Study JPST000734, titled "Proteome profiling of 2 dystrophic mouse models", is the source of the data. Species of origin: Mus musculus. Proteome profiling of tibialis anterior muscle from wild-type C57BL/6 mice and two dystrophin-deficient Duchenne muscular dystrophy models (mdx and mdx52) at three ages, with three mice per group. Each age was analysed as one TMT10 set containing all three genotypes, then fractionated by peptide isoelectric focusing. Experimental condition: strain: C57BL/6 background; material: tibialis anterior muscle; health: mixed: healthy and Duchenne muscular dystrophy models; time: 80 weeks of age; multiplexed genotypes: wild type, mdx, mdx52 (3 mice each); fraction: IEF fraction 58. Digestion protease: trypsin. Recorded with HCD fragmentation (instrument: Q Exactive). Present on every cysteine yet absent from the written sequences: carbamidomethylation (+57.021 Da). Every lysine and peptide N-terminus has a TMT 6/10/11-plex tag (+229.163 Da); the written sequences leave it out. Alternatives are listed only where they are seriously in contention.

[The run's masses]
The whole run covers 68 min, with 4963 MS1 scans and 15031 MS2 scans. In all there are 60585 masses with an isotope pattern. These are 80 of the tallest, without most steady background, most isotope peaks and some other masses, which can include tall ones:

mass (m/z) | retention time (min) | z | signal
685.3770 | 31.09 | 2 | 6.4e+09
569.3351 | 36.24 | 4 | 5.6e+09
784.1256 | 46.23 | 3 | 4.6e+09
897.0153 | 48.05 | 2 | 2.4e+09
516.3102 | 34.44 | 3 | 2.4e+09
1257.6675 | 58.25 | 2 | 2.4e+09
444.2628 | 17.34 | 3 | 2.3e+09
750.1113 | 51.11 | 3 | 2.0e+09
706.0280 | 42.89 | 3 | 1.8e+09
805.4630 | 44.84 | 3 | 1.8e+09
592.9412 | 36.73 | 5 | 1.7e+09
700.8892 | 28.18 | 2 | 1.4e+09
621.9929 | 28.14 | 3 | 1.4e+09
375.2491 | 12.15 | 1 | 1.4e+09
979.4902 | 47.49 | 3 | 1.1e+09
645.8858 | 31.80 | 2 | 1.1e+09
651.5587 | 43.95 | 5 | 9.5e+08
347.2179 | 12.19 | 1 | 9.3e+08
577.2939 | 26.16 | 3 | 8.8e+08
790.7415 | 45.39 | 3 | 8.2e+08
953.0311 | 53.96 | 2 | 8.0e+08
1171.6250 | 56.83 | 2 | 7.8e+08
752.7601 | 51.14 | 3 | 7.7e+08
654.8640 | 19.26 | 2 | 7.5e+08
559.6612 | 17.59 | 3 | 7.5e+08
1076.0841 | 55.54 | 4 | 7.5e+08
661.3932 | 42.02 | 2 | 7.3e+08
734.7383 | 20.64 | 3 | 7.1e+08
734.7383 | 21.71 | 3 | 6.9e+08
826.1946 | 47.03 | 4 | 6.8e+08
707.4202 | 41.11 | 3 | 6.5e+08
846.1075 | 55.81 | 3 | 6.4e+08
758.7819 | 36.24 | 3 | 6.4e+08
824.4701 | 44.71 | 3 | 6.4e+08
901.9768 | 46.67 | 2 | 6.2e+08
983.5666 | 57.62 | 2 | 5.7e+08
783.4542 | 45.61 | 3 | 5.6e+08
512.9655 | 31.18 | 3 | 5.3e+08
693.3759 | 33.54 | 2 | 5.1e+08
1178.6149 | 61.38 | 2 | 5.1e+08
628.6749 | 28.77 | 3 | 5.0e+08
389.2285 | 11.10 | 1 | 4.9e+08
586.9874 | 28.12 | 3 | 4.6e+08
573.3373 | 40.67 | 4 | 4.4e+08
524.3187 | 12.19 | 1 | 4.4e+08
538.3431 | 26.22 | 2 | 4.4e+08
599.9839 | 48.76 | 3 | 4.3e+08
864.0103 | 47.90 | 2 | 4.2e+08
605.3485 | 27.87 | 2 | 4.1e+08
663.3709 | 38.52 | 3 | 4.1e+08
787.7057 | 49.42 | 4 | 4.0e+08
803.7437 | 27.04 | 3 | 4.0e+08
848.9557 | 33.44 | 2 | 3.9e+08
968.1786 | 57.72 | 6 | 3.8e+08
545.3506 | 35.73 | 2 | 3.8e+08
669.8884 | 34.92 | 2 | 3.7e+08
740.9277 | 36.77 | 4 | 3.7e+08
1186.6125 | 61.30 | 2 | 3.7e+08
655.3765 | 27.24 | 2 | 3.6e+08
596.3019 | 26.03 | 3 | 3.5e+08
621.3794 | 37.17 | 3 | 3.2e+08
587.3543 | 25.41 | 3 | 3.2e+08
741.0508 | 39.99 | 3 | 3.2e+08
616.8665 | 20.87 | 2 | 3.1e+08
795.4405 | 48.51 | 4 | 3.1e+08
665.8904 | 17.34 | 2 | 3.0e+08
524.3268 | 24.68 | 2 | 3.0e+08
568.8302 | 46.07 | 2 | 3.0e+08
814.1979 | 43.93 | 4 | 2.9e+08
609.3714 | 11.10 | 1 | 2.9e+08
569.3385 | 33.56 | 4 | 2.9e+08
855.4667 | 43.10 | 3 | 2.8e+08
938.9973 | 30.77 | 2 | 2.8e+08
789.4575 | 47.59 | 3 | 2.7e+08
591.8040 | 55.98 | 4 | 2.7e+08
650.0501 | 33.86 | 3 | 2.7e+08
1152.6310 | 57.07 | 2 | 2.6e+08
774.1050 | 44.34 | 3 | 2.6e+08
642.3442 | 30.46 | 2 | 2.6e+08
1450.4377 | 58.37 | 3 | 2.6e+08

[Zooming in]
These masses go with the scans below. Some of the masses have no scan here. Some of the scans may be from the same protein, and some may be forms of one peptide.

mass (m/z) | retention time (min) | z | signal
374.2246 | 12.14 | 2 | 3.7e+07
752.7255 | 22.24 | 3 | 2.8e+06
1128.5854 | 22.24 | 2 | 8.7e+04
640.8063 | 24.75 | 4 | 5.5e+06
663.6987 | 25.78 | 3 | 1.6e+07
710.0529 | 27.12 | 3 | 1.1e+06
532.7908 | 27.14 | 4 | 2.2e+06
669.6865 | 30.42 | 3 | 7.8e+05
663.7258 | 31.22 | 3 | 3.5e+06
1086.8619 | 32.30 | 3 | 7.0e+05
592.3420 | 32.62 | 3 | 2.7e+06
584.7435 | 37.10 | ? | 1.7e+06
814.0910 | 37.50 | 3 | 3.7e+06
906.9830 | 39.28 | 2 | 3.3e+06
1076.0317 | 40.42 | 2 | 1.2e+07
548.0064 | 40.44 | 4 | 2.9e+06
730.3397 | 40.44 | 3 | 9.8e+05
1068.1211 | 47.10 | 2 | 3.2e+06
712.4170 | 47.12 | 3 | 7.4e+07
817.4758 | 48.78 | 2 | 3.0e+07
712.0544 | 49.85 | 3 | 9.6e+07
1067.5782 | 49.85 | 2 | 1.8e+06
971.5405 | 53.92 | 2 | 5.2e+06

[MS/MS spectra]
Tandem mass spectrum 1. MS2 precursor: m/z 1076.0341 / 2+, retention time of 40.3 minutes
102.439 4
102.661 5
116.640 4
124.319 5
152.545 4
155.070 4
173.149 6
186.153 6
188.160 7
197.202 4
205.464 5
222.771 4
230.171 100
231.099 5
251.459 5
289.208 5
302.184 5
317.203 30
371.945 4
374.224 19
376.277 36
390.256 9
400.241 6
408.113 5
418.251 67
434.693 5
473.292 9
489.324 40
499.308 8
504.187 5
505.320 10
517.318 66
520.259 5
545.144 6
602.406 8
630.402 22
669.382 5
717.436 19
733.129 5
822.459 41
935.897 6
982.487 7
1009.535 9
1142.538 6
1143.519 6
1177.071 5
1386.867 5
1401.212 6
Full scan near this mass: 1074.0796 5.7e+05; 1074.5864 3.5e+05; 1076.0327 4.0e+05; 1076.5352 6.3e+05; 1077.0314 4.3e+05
Rank 1: STVISYECCPGYEK, almost certain
From: Transforming growth factor-beta-induced protein ig-h3 (Tgfbi, P82198)
Fragment matches:
mz,ion
230.17,whole tag
289.21,a_1
317.20,b_1
376.28,y_1
390.26,a_2
400.24,b_2-H2O
418.25,b_2
489.32,a_3
499.31,b_3-H2O
505.32,y_2
517.32,b_3
602.41,a_4
630.40,b_4
717.44,b_5
822.46,y_5
982.49,y_6
1009.54,b_7

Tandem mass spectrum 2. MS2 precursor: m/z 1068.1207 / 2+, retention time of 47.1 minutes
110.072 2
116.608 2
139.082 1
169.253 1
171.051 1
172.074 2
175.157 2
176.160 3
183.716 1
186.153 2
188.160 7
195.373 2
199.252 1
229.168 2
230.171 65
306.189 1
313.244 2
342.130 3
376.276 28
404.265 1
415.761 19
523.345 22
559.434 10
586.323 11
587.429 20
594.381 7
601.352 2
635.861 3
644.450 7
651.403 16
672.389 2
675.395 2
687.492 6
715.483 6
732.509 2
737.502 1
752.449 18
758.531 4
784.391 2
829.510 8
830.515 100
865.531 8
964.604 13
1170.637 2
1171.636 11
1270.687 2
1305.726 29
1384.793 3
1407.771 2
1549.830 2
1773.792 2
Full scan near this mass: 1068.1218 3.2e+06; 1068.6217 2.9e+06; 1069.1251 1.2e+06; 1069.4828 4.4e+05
Rank 1: KGADPEDVITGAFK, almost certain
From: Myosin regulatory light chain 11 (Myl11, P97457)
Fragment matches:
mz,ion
230.17,whole tag
342.13,int(DPE)
376.28,y_1
523.35,y_2
559.43,a_1
586.32,b_7²⁺
587.43,b_1
594.38,y_3
635.86,b_8²⁺
644.45,b_2
651.40,y_4
687.49,a_3
715.48,b_3
752.45,y_5
830.52,b_4
865.53,y_6
964.60,y_7
1171.64,b_7
1305.73,y_10

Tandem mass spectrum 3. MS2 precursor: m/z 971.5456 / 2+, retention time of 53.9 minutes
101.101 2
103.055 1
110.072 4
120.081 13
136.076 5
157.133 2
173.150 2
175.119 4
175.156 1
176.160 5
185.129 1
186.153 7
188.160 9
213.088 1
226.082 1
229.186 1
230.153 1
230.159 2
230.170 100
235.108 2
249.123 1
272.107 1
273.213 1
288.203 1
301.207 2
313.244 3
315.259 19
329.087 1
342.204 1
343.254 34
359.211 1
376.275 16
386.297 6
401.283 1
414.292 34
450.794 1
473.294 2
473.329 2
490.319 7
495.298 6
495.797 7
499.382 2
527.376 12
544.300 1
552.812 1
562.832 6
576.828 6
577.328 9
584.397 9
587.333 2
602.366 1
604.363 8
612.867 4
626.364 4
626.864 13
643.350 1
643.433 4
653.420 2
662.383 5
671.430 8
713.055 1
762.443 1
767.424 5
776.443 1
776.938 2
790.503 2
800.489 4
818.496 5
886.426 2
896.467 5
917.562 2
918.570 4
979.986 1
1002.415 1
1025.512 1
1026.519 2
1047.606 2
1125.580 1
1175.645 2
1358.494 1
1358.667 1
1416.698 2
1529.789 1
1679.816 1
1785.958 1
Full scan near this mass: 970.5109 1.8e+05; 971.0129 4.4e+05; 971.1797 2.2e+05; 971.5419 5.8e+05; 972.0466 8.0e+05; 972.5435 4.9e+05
Rank 1: LALGSFVEEYNNK, highly likely
From: DDB1- and CUL4-associated factor 7 (Dcaf7, P61963)
Fragment matches:
mz,ion
120.08,Imm-F
136.08,Imm-Y
157.13,int(AL-CO)
185.13,int(AL)
230.17,whole tag
235.11,int(SF)
315.26,a_1
343.25,b_1
376.28,y_1
386.30,a_2
414.29,b_2
473.29,y_2-NH3
490.32,y_2
499.38,a_3
527.38,b_3
584.40,b_4
587.33,y_3-NH3
604.36,y_3
643.43,a_5
653.42,b_5-H2O
671.43,b_5
767.42,y_4
790.50,a_6
800.49,b_6-H2O
818.50,b_6
896.47,y_5
917.56,b_7
1025.51,y_6
1175.65,b_9
1358.67,y_9

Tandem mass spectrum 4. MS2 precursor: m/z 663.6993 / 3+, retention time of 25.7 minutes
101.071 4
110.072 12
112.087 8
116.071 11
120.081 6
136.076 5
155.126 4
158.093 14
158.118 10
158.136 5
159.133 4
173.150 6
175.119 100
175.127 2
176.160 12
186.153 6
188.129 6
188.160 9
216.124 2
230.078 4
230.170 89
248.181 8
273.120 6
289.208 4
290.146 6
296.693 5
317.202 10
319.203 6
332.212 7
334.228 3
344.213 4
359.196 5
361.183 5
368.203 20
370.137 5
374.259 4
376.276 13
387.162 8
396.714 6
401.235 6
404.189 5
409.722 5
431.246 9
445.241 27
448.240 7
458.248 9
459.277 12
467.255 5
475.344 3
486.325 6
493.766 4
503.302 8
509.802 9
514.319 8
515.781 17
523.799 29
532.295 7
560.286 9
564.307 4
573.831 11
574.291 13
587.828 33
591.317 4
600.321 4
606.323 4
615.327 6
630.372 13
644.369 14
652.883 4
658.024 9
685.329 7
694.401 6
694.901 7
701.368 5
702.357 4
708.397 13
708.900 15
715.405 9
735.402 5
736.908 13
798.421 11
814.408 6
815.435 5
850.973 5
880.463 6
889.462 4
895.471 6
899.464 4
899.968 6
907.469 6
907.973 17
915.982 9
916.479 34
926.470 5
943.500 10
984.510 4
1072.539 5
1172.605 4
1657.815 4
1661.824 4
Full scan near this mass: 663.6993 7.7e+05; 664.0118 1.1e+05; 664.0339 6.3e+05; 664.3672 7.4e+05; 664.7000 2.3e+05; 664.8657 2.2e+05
Rank 1: SNEKEQLQGLNDR, almost certain
From: Neurofilament medium polypeptide (Nefm, P08553)
Fragment matches:
mz,ion
101.07,Imm-Q
112.09,Imm-R-NH3
158.09,y_1-NH3
175.12,y_1
230.17,whole tag
273.12,y_2-NH3
289.21,a_1
290.15,y_2
317.20,b_1
387.16,y_3-NH3
404.19,y_3
431.25,b_2
459.28,b_4²⁺
523.80,b_5²⁺
532.30,a_3
560.29,b_3
574.29,y_5
587.83,b_6²⁺
644.37,b_7²⁺
658.02,parent-NH3³⁺
685.33,y_6-NH3
702.36,y_6
708.40,b_8²⁺
708.90,b_8²⁺+i
715.41,y_10²⁺
736.91,b_9²⁺
798.42,y_7-NH3
815.44,y_7
899.46,b_12-NH3²⁺
899.97,b_12-NH3²⁺+i
926.47,y_8-NH3
943.50,y_8
1072.54,y_9
Likely also present: NGLPVQEGER/2 at m/z 664.36, with y_3 361.18, b_2 401.24, b_3 514.32, y_7 814.41, y_9 984.51

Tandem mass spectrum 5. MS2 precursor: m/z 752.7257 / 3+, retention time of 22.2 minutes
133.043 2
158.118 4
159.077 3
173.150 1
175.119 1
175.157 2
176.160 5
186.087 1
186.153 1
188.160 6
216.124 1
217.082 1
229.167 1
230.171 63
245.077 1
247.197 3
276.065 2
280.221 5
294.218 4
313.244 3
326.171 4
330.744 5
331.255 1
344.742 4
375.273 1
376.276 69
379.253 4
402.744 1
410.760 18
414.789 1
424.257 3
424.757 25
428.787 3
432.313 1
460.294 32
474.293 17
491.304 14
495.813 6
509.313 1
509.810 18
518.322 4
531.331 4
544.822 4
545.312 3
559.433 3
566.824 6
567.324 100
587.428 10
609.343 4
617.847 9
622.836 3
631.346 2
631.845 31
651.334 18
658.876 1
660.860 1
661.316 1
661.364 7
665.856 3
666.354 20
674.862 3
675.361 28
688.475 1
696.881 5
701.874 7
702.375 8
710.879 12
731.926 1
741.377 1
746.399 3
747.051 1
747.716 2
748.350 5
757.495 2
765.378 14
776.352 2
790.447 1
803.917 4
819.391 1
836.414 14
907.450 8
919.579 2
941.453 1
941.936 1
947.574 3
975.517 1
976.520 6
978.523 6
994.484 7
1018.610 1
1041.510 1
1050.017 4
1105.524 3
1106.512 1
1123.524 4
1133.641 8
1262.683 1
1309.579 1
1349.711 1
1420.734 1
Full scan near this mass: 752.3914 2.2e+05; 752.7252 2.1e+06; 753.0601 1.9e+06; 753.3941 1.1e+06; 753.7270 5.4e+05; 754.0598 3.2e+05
Rank 1: KTCVADESAANCDK, almost certain
From: Albumin (Alb, P07724)
Fragment matches:
mz,ion
133.04,Imm-C(cam)
159.08,int(SA)
186.09,int(AN)
217.08,int(ES)
230.17,whole tag
245.08,int(DE)
276.07,int(CD)
294.22,b_1²⁺
326.17,y_3²⁺
344.74,b_2²⁺
376.28,y_1
424.76,b_3²⁺
474.29,b_4²⁺
491.30,y_2
509.81,b_5²⁺
559.43,a_1
567.32,b_6²⁺
587.43,b_1
622.84,b_7-H2O²⁺
631.85,b_7²⁺
651.33,y_3
666.35,b_8-H2O²⁺
675.36,b_8²⁺
688.48,b_2
701.87,b_9-H2O²⁺
702.38,b_9-H2O²⁺+i
710.88,b_9²⁺
746.40,b_10²⁺
747.05,parent-NH3³⁺
748.35,y_4-NH3
765.38,y_4
819.39,y_5-NH3
836.41,y_5
907.45,y_6
919.58,a_4
947.57,b_4
994.48,y_7
1018.61,b_5
1105.52,y_8-H2O
1123.52,y_8
1133.64,b_6
1262.68,b_7
1309.58,y_10
1349.71,b_8

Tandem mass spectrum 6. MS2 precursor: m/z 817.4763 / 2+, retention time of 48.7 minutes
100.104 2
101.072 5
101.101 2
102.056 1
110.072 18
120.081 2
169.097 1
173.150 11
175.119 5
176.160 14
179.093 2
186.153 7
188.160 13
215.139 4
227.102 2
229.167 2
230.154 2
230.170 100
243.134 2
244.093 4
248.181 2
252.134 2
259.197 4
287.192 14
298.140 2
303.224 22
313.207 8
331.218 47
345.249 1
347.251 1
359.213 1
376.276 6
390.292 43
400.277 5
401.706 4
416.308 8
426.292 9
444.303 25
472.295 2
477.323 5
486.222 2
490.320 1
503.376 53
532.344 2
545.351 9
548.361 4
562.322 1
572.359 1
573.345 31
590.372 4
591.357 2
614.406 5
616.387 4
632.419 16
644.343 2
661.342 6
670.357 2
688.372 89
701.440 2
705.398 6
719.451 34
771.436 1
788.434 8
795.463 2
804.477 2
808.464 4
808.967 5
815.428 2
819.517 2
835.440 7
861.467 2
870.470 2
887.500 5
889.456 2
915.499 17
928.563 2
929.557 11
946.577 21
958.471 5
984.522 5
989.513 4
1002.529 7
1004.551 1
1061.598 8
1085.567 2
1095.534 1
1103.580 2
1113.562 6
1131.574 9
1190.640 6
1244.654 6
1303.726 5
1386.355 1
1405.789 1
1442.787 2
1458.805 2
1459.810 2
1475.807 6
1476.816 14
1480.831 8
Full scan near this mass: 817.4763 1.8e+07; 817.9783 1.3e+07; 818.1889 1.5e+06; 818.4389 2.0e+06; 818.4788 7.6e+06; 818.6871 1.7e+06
Rank 1: unidentified

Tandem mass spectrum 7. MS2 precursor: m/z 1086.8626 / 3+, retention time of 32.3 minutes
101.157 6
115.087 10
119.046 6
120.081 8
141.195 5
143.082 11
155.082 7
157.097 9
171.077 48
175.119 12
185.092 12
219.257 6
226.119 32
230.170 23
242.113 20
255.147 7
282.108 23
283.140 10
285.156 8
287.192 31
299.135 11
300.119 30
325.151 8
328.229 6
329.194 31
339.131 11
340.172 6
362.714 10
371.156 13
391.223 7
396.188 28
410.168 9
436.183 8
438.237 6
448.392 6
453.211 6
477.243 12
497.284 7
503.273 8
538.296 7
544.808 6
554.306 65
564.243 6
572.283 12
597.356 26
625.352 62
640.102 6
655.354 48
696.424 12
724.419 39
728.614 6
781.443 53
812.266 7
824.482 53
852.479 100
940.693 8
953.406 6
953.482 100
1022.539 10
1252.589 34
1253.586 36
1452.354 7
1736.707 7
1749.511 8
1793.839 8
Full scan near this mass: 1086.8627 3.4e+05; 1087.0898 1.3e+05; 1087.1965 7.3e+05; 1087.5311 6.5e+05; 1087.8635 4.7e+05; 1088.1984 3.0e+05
Rank 1: GPP[+15.9949]GAVGAP[+15.9949]GP[+15.9949]QGFQGPAGEP[+15.9949]GEP[+15.9949]GQTGPAGPR, less likely; or GPP[+15.9949]GAVGAP[+15.9949]GPQGFQGP[+15.9949]AGEP[+15.9949]GEP[+15.9949]GQTGPAGPR, less likely
Same sequence; the site is what is uncertain.
From: Collagen alpha-2(I) chain (Col1a2, Q01149), if the peptide is right
Fragment matches for the leading candidate:
mz,ion
120.08,Imm-F
143.08,int(P[+15.9949]G-CO)
155.08,int(GP)
157.10,int(VG)
171.08,int(P[+15.9949]G)
175.12,y_1
185.09,int(AP[+15.9949])
226.12,int(GPA)
230.17,whole tag
242.11,int(P[+15.9949]Q)
255.15,y_2-NH3
282.11,int(GEP[+15.9949]-H2O)
283.14,int(QGP)
285.16,int(GAVG)
287.19,b_1
299.14,int(GP[+15.9949]Q)
300.12,int(GEP[+15.9949])
329.19,y_3
371.16,int(AGEP[+15.9949])
438.24,int(PP[+15.9949]GAV)
477.24,y_10²⁺
597.36,a_5
625.35,b_5
655.35,y_7
696.42,a_6
724.42,b_6
781.44,b_7
824.48,a_8
852.48,b_8
953.48,y_10
1022.54,b_10
1252.59,y_13
1253.59,y_13+i

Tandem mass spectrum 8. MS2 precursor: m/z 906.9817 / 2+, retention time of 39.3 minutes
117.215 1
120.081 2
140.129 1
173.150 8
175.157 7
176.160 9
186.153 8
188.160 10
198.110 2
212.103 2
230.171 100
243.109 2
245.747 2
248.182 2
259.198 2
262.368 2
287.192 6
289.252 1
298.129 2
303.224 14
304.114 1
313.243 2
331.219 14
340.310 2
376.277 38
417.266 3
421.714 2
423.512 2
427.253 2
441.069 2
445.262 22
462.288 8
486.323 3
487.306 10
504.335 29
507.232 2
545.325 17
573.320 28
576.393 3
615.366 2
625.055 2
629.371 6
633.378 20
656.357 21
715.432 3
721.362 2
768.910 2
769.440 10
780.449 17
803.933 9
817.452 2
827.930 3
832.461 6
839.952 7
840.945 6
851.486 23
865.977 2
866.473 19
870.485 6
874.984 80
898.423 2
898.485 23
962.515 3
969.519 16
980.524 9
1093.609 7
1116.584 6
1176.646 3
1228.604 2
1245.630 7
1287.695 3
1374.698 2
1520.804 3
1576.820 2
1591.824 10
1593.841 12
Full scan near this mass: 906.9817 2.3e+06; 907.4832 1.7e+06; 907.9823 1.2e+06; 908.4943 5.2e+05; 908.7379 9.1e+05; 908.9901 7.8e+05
Rank 1: TNQM[+15.9949]LEAFEQK, almost certain
From: N-acetylneuraminate lyase (Npl, Q9DCJ9)
Fragment matches:
mz,ion
120.08,Imm-F
230.17,whole tag
303.22,a_1
331.22,b_1
376.28,y_1
417.27,a_2
427.25,b_2-H2O
445.26,b_2
486.32,y_2-H2O
487.31,y_2-NH3
504.34,y_2
545.33,a_3
573.32,b_3
615.37,y_3-H2O
633.38,y_3
656.36,b_4-CH4SO
769.44,b_5-CH4SO
780.45,y_4
851.49,y_5
874.98,parent-CH4SO²⁺
898.49,b_6-CH4SO
962.52,y_6-H2O
969.52,b_7-CH4SO
980.52,y_6
1093.61,y_7
1116.58,b_8-CH4SO
1176.65,y_8-CH4SO
1245.63,b_9-CH4SO

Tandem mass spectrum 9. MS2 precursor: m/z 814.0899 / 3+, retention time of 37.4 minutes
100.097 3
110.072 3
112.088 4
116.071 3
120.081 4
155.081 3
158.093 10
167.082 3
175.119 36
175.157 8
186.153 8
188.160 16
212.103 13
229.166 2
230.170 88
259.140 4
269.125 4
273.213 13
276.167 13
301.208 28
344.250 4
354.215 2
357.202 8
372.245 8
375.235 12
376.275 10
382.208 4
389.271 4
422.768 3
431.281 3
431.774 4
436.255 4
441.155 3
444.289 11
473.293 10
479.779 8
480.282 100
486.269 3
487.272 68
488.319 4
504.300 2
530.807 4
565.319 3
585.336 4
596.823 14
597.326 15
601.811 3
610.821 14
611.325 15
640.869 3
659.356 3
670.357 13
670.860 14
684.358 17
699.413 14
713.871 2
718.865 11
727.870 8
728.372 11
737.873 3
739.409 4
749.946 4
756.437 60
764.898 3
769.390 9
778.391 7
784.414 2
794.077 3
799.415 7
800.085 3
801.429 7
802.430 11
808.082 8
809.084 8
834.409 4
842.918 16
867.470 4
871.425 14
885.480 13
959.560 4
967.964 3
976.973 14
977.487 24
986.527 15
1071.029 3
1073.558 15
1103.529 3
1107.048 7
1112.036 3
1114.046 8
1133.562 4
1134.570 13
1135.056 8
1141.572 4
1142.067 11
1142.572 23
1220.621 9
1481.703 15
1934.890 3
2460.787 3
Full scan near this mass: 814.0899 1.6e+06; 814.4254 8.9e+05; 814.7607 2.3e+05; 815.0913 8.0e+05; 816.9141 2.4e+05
Rank 1: AADKDTCFSTEGPNLVTR, almost certain
From: Albumin (Alb, P07724)
Fragment matches:
mz,ion
112.09,Imm-R-NH3
120.08,Imm-F
155.08,int(GP)
158.09,y_1-NH3
175.12,y_1
212.10,int(PN)
230.17,whole tag
259.14,y_2-NH3
269.13,int(GPN)
273.21,a_1
276.17,y_2
301.21,b_1
344.25,a_2
372.25,b_2
375.24,y_3
382.21,int(GPNL)
422.77,b_4²⁺
473.29,int(DK)
480.28,b_5²⁺
487.27,b_3
488.32,y_4
530.81,b_6²⁺
585.34,y_5-NH3
601.81,b_7-H2O²⁺
610.82,b_7²⁺
611.33,b_7²⁺+i
659.36,int(ADKD)
684.36,b_8²⁺
699.41,y_6
718.87,b_9-H2O²⁺
727.87,b_9²⁺
728.37,b_9²⁺+i
739.41,y_7-NH3
756.44,y_7
769.39,b_10-H2O²⁺
778.39,b_10²⁺
808.08,parent-H2O³⁺
834.41,b_11-NH3²⁺
842.92,b_11²⁺
867.47,y_8-H2O
871.43,b_12²⁺
885.48,y_8
959.56,b_5
967.96,b_14-H2O²⁺
976.97,b_14²⁺
986.53,y_9
1073.56,y_10
1481.70,y_13

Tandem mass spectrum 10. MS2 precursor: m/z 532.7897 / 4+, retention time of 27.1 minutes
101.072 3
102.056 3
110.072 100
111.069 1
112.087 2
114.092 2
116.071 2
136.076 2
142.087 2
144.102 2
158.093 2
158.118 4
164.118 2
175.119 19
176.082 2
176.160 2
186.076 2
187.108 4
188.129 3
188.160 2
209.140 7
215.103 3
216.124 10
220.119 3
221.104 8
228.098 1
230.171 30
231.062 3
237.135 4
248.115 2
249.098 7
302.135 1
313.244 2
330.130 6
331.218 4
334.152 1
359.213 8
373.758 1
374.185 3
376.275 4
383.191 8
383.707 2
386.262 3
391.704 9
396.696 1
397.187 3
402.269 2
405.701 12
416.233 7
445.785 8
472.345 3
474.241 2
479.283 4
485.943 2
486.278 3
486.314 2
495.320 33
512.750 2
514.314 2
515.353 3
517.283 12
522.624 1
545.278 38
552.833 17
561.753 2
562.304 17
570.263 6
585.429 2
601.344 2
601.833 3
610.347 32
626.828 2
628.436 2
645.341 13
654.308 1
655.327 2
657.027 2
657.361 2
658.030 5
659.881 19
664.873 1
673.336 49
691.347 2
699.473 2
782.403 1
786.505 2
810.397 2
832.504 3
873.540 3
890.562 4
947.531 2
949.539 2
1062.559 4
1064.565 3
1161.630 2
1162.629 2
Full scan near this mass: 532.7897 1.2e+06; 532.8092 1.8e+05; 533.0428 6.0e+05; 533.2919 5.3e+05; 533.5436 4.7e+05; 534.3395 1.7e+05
Rank 1: EGEQHVDDVSSALKR, almost certain
From: Arf-GAP with Rho-GAP domain, ANK repeat and PH domain-containing protein 1 (Arap1, Q4LDD4)
Fragment matches:
mz,ion
101.07,Imm-Q
102.06,Imm-E
110.07,Imm-H
112.09,Imm-R-NH3
158.09,y_1-NH3
175.12,y_1
187.11,int(VS)
209.14,int(HV-CO)
215.10,int(VD)
230.17,whole tag
231.06,int(DD)
237.14,int(HV)
302.14,int(DVS)
330.13,int(VDD)
331.22,a_1
359.21,b_1
396.70,b_5-H2O²⁺
397.19,b_5-NH3²⁺
402.27,y_5²⁺
405.70,b_5²⁺
416.23,b_2
445.79,y_6²⁺
485.94,y_11³⁺
486.28,y_11³⁺+i
486.31,y_7-H2O²⁺
495.32,y_7²⁺
512.75,b_7²⁺
515.35,y_2-NH3
517.28,a_3
545.28,b_3
552.83,y_8²⁺
561.75,b_8-NH3²⁺
570.26,b_8²⁺
601.34,y_9-H2O²⁺
601.83,y_9-NH3²⁺
610.35,y_9²⁺
628.44,y_3-NH3
645.34,a_4
654.31,b_10-H2O²⁺
655.33,b_4-H2O
659.88,y_10²⁺
673.34,b_4
699.47,y_4-NH3
782.40,a_5
786.51,y_5-NH3
810.40,b_5
873.54,y_6-NH3
890.56,y_6

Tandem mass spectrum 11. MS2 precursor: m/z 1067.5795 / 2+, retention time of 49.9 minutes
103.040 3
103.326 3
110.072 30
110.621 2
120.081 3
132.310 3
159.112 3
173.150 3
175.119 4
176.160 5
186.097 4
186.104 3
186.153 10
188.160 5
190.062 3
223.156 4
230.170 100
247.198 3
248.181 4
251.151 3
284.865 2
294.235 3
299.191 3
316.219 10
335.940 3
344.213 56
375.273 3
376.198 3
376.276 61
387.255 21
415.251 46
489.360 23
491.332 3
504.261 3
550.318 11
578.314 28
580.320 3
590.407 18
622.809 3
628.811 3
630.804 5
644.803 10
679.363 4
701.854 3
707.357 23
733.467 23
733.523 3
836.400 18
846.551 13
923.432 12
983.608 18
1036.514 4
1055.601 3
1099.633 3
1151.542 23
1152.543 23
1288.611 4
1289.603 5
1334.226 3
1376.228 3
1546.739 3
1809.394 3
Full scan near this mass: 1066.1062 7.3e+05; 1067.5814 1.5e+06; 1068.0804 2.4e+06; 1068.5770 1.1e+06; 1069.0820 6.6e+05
Rank 1: NAYEESLDHLE[+14.0157]TLK, highly likely
From: Myosin-1 (Myh1, Q5SX40)
Fragment matches:
mz,ion
110.07,Imm-H
223.16,int(HL-CO)
230.17,whole tag
251.15,int(HL)
316.22,a_1
344.21,b_1
376.28,y_1
387.26,a_2
415.25,b_2
489.36,y_2
550.32,a_3
578.31,b_3
590.41,y_3
644.80,b_9²⁺
679.36,a_4
707.36,b_4
733.47,y_4
836.40,b_5
846.55,y_5
923.43,b_6
983.61,y_6
1036.51,b_7
1151.54,b_8
1152.54,b_8+i
1288.61,b_9

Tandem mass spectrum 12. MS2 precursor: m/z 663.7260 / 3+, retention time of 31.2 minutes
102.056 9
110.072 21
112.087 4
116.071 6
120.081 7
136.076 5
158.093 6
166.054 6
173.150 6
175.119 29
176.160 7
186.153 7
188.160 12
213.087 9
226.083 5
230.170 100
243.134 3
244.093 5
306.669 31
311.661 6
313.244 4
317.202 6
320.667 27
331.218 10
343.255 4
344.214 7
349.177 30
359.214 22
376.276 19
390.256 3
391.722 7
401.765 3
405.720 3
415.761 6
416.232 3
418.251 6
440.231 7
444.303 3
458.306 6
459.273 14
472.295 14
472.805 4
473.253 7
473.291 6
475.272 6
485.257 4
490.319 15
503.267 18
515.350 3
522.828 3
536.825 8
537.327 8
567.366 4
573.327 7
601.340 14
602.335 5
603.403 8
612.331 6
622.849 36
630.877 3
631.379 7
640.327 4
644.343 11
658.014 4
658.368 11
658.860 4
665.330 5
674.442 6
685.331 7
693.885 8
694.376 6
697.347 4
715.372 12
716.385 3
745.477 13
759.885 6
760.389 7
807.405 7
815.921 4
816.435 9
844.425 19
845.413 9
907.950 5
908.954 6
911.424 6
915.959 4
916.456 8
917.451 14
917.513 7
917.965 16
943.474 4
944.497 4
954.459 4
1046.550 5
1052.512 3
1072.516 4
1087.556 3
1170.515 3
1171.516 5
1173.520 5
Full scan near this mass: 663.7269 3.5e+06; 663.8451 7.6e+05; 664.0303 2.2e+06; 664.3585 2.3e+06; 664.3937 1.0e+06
Rank 1: NEKLEGDAALNK, almost certain
From: Protein SGT1 homolog (Sugt1, Q9CX34)
Fragment matches:
mz,ion
102.06,Imm-E
230.17,whole tag
244.09,int(GDA)
344.21,b_1
376.28,y_1
415.76,b_3²⁺
473.25,b_2
473.29,y_2-NH3
490.32,y_2
536.83,b_5²⁺
537.33,b_5²⁺+i
603.40,y_3
622.85,b_7²⁺
658.37,b_8²⁺
674.44,y_4
693.89,b_9²⁺
745.48,y_5

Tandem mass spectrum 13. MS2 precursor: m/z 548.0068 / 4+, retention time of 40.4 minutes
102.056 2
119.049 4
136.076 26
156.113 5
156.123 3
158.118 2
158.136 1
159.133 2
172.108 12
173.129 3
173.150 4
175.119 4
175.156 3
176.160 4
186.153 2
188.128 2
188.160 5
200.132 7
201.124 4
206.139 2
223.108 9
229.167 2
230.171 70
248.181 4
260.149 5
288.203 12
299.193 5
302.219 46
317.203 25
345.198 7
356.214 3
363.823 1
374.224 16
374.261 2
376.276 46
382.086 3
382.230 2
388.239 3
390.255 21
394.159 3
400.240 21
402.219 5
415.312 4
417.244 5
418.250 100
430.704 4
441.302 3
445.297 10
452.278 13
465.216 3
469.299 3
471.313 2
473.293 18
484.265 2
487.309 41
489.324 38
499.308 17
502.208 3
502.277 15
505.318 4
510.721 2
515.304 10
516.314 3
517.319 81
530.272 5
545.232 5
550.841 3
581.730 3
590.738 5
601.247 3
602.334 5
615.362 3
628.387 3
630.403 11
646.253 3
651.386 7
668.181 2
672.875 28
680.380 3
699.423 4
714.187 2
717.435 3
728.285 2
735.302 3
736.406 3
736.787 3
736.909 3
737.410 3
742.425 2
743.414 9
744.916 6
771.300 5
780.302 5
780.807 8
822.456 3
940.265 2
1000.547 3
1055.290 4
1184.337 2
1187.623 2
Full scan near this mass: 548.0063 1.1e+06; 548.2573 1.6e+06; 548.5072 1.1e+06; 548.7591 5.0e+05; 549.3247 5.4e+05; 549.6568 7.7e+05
Relative to scan 1, this peptide measures about 37.94 Da heavier. Recurring here: that scan's b_1, b_2, b_3, b_4, b_5 and y_1.
Rank 1: STVISYECCPGYEK, carrying a calcium ion in place of two protons (+37.947 Da) at an undetermined site, highly likely
From: Transforming growth factor-beta-induced protein ig-h3 (Tgfbi, P82198)
Fragment matches:
mz,ion
102.06,Imm-E
136.08,Imm-Y
173.13,int(TV-CO)
201.12,int(TV)
230.17,whole tag
317.20,b_1
376.28,y_1
390.26,a_2
400.24,b_2-H2O
418.25,b_2
430.70,y_5²⁺
489.32,a_3
499.31,b_3-H2O
502.21,y_6-NH3²⁺
510.72,y_6²⁺
517.32,b_3
581.73,y_7-H2O²⁺
590.74,y_7²⁺
630.40,b_4
646.25,y_8-H2O²⁺
699.42,b_5-H2O
717.44,b_5
736.79,y_9²⁺
771.30,y_10-H2O²⁺
780.30,y_10²⁺
780.81,y_10²⁺+i

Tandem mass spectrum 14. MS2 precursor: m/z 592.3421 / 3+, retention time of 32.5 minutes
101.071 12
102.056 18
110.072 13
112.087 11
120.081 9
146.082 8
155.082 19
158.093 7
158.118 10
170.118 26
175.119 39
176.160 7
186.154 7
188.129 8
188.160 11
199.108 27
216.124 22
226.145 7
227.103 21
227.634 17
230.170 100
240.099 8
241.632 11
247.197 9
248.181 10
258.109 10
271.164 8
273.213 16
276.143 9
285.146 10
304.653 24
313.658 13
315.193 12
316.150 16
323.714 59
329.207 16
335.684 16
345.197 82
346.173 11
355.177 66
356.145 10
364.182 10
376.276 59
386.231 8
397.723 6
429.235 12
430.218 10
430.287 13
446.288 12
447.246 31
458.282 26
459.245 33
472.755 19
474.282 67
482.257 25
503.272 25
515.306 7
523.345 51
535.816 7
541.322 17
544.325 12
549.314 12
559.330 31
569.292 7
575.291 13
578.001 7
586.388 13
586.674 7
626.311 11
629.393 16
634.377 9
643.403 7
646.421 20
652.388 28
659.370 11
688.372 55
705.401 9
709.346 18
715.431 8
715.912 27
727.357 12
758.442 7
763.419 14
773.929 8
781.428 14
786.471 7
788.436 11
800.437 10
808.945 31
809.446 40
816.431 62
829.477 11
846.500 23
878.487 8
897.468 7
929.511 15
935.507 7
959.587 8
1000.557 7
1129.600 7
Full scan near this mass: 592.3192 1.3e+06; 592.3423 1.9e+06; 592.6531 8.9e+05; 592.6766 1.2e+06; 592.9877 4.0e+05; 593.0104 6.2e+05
Rank 1: DLTEQIAEGGKR, almost certain
From: Myosin-1 (Myh1, Q5SX40) (or a close relative)
Fragment matches:
mz,ion
101.07,Imm-Q
102.06,Imm-E
112.09,Imm-R-NH3
158.09,y_1-NH3
175.12,y_1
230.17,whole tag
240.10,int(AEG-H2O)
258.11,int(AEG)
323.71,y_4²⁺
345.20,b_1
430.29,a_2
458.28,b_2
535.82,y_8-NH3²⁺
541.32,b_3-H2O
544.33,y_8²⁺
559.33,b_3
629.39,y_4-NH3
646.42,y_4
659.37,y_10²⁺
688.37,b_4
715.91,y_11²⁺
758.44,y_5-NH3
788.44,a_5
816.43,b_5
829.48,y_6-NH3
846.50,y_6
929.51,b_6
959.59,y_7
1000.56,b_7
1129.60,b_8

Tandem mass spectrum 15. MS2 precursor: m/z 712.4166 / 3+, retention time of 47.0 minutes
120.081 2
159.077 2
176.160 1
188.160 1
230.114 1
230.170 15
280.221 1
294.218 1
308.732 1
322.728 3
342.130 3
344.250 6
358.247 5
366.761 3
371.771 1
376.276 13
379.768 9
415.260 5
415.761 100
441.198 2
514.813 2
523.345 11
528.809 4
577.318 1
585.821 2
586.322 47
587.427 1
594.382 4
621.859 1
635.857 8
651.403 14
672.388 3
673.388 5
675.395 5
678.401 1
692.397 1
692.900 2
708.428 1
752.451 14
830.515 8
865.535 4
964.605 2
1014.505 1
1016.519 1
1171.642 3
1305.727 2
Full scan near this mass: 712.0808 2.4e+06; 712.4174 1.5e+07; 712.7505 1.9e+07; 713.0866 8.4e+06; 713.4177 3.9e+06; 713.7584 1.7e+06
Same neutral mass as scan 2, at another charge and at about the same time. The peaks in common include that scan's y_1, y_2, y_3, y_4, y_5, y_6, y_7 and y_10.
Rank 1: KGADPEDVITGAFK, almost certain
From: Myosin regulatory light chain 11 (Myl11, P97457)
Fragment matches:
mz,ion
120.08,Imm-F
159.08,int(TG)
230.11,int(TGA)
230.17,whole tag
294.22,b_1²⁺
322.73,b_2²⁺
342.13,int(DPE)
358.25,b_3²⁺
376.28,y_1
415.76,b_4²⁺
441.20,int(PEDV)
523.35,y_2
528.81,b_6²⁺
577.32,b_7-H2O²⁺
586.32,b_7²⁺
587.43,b_1
594.38,y_3
635.86,b_8²⁺
651.40,y_4
692.40,b_9²⁺
692.90,b_9²⁺+i
752.45,y_5
830.52,b_4
865.54,y_6
964.61,y_7
1171.64,b_7
1305.73,y_10

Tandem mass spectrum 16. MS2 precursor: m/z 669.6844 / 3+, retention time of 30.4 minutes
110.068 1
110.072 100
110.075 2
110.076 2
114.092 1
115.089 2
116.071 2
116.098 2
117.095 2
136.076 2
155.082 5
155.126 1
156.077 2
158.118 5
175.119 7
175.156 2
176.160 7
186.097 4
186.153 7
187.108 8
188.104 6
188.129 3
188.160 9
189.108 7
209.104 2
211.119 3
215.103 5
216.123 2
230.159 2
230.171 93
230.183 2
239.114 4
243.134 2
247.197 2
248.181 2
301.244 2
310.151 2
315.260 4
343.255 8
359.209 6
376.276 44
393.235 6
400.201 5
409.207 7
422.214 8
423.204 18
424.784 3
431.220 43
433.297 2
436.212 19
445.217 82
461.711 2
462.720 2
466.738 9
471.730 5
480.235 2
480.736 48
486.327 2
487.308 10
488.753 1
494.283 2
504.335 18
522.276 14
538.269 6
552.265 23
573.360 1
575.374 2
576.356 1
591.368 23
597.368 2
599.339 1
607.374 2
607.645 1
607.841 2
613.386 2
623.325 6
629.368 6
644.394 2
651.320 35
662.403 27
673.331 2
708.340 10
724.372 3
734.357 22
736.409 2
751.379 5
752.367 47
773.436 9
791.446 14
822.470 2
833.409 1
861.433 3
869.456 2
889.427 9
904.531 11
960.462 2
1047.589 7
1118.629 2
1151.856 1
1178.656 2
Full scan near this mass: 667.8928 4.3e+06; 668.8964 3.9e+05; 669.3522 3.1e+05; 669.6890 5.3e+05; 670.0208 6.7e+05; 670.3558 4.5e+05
Rank 1: YEETHAE[+14.0157]LEASQK, highly likely
From: Myosin-1 (Myh1, Q5SX40) (or a close relative)
Fragment matches:
mz,ion
110.07,Imm-H
136.08,Imm-Y
187.11,int(AE[+14.0157]-CO)
209.10,int(HA)
211.12,int(TH-CO)
215.10,int(AE[+14.0157])
230.17,whole tag
239.11,int(TH)
243.13,int(LE)
310.15,int(THA)
376.28,y_1
393.24,b_1
436.21,b_5-H2O²⁺
445.22,b_5²⁺
471.73,b_6-H2O²⁺
480.74,b_6²⁺
486.33,y_2-H2O
487.31,y_2-NH3
494.28,a_2
504.34,y_2
522.28,b_2
552.27,b_7²⁺
573.36,y_3-H2O
591.37,y_3
623.33,a_3
644.39,y_4-H2O
651.32,b_3
662.40,y_4
673.33,b_9²⁺
724.37,a_4
734.36,b_4-H2O
752.37,b_4
773.44,y_5-H2O
791.45,y_5
861.43,a_5
889.43,b_5
904.53,y_6
960.46,b_6
1047.59,y_7
1118.63,y_8

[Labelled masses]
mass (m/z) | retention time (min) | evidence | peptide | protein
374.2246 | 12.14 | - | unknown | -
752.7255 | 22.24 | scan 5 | KTCVADESAANCDK | Alb
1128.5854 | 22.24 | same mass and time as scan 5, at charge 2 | KTCVADESAANCDK | Alb
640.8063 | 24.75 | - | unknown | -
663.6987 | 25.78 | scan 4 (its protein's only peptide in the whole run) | SNEKEQLQGLNDR | Nefm (rests on one peptide)
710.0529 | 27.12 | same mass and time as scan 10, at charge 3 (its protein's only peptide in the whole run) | EGEQHVDDVSSALKR | Arap1 (rests on one peptide)
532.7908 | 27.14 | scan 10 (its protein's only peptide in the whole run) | EGEQHVDDVSSALKR | Arap1 (rests on one peptide)
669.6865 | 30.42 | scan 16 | YEETHAE[+14.0157]LEASQK | Myh1 (or a close relative)
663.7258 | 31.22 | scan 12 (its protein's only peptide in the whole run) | NEKLEGDAALNK | Sugt1 (rests on one peptide)
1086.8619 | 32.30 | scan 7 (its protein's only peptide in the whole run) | GPP[+15.9949]GAVGAP[+15.9949]GP[+15.9949]QGFQGPAGEP[+15.9949]GEP[+15.9949]GQTGPAGPR (only a guess) | Col1a2, if the peptide is right (rests on one peptide)
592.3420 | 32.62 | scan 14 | DLTEQIAEGGKR | Myh1 (or a close relative)
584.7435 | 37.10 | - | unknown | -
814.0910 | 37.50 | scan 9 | AADKDTCFSTEGPNLVTR | Alb
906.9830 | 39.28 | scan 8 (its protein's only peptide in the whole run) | TNQM[+15.9949]LEAFEQK | Npl (rests on one peptide)
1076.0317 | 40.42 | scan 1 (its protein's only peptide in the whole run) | STVISYECCPGYEK | Tgfbi (rests on one peptide)
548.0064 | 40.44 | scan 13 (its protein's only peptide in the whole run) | STVISYECCPGYEK and a calcium ion in place of two protons (+37.947 Da), position not fixed by the fragments | Tgfbi (rests on one peptide)
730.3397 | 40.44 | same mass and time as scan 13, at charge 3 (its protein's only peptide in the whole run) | STVISYECCPGYEK with a calcium ion in place of two protons (+37.947 Da); the site is not settled | Tgfbi (rests on one peptide)
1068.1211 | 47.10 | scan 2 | KGADPEDVITGAFK | Myl11
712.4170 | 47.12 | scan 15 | KGADPEDVITGAFK | Myl11
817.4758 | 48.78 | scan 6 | unknown | -
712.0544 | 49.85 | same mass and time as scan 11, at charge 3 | NAYEESLDHLE[+14.0157]TLK | Myh1
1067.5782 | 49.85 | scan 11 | NAYEESLDHLE[+14.0157]TLK | Myh1
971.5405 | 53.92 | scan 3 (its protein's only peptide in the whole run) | LALGSFVEEYNNK | Dcaf7 (rests on one peptide)

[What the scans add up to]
- Scans 5 and 9: 2 peptides of Albumin (Alb, P07724). These scans cover residues 75-88 and 585-602 of its 608 residues.
- Scans 11, 14 and 16: 3 peptides of Myosin-1 (Myh1, Q5SX40). These scans cover residues 1467-1479, 1493-1506 and 1518-1529 of its 1942 residues. 2 of the peptides could also come from a close relative.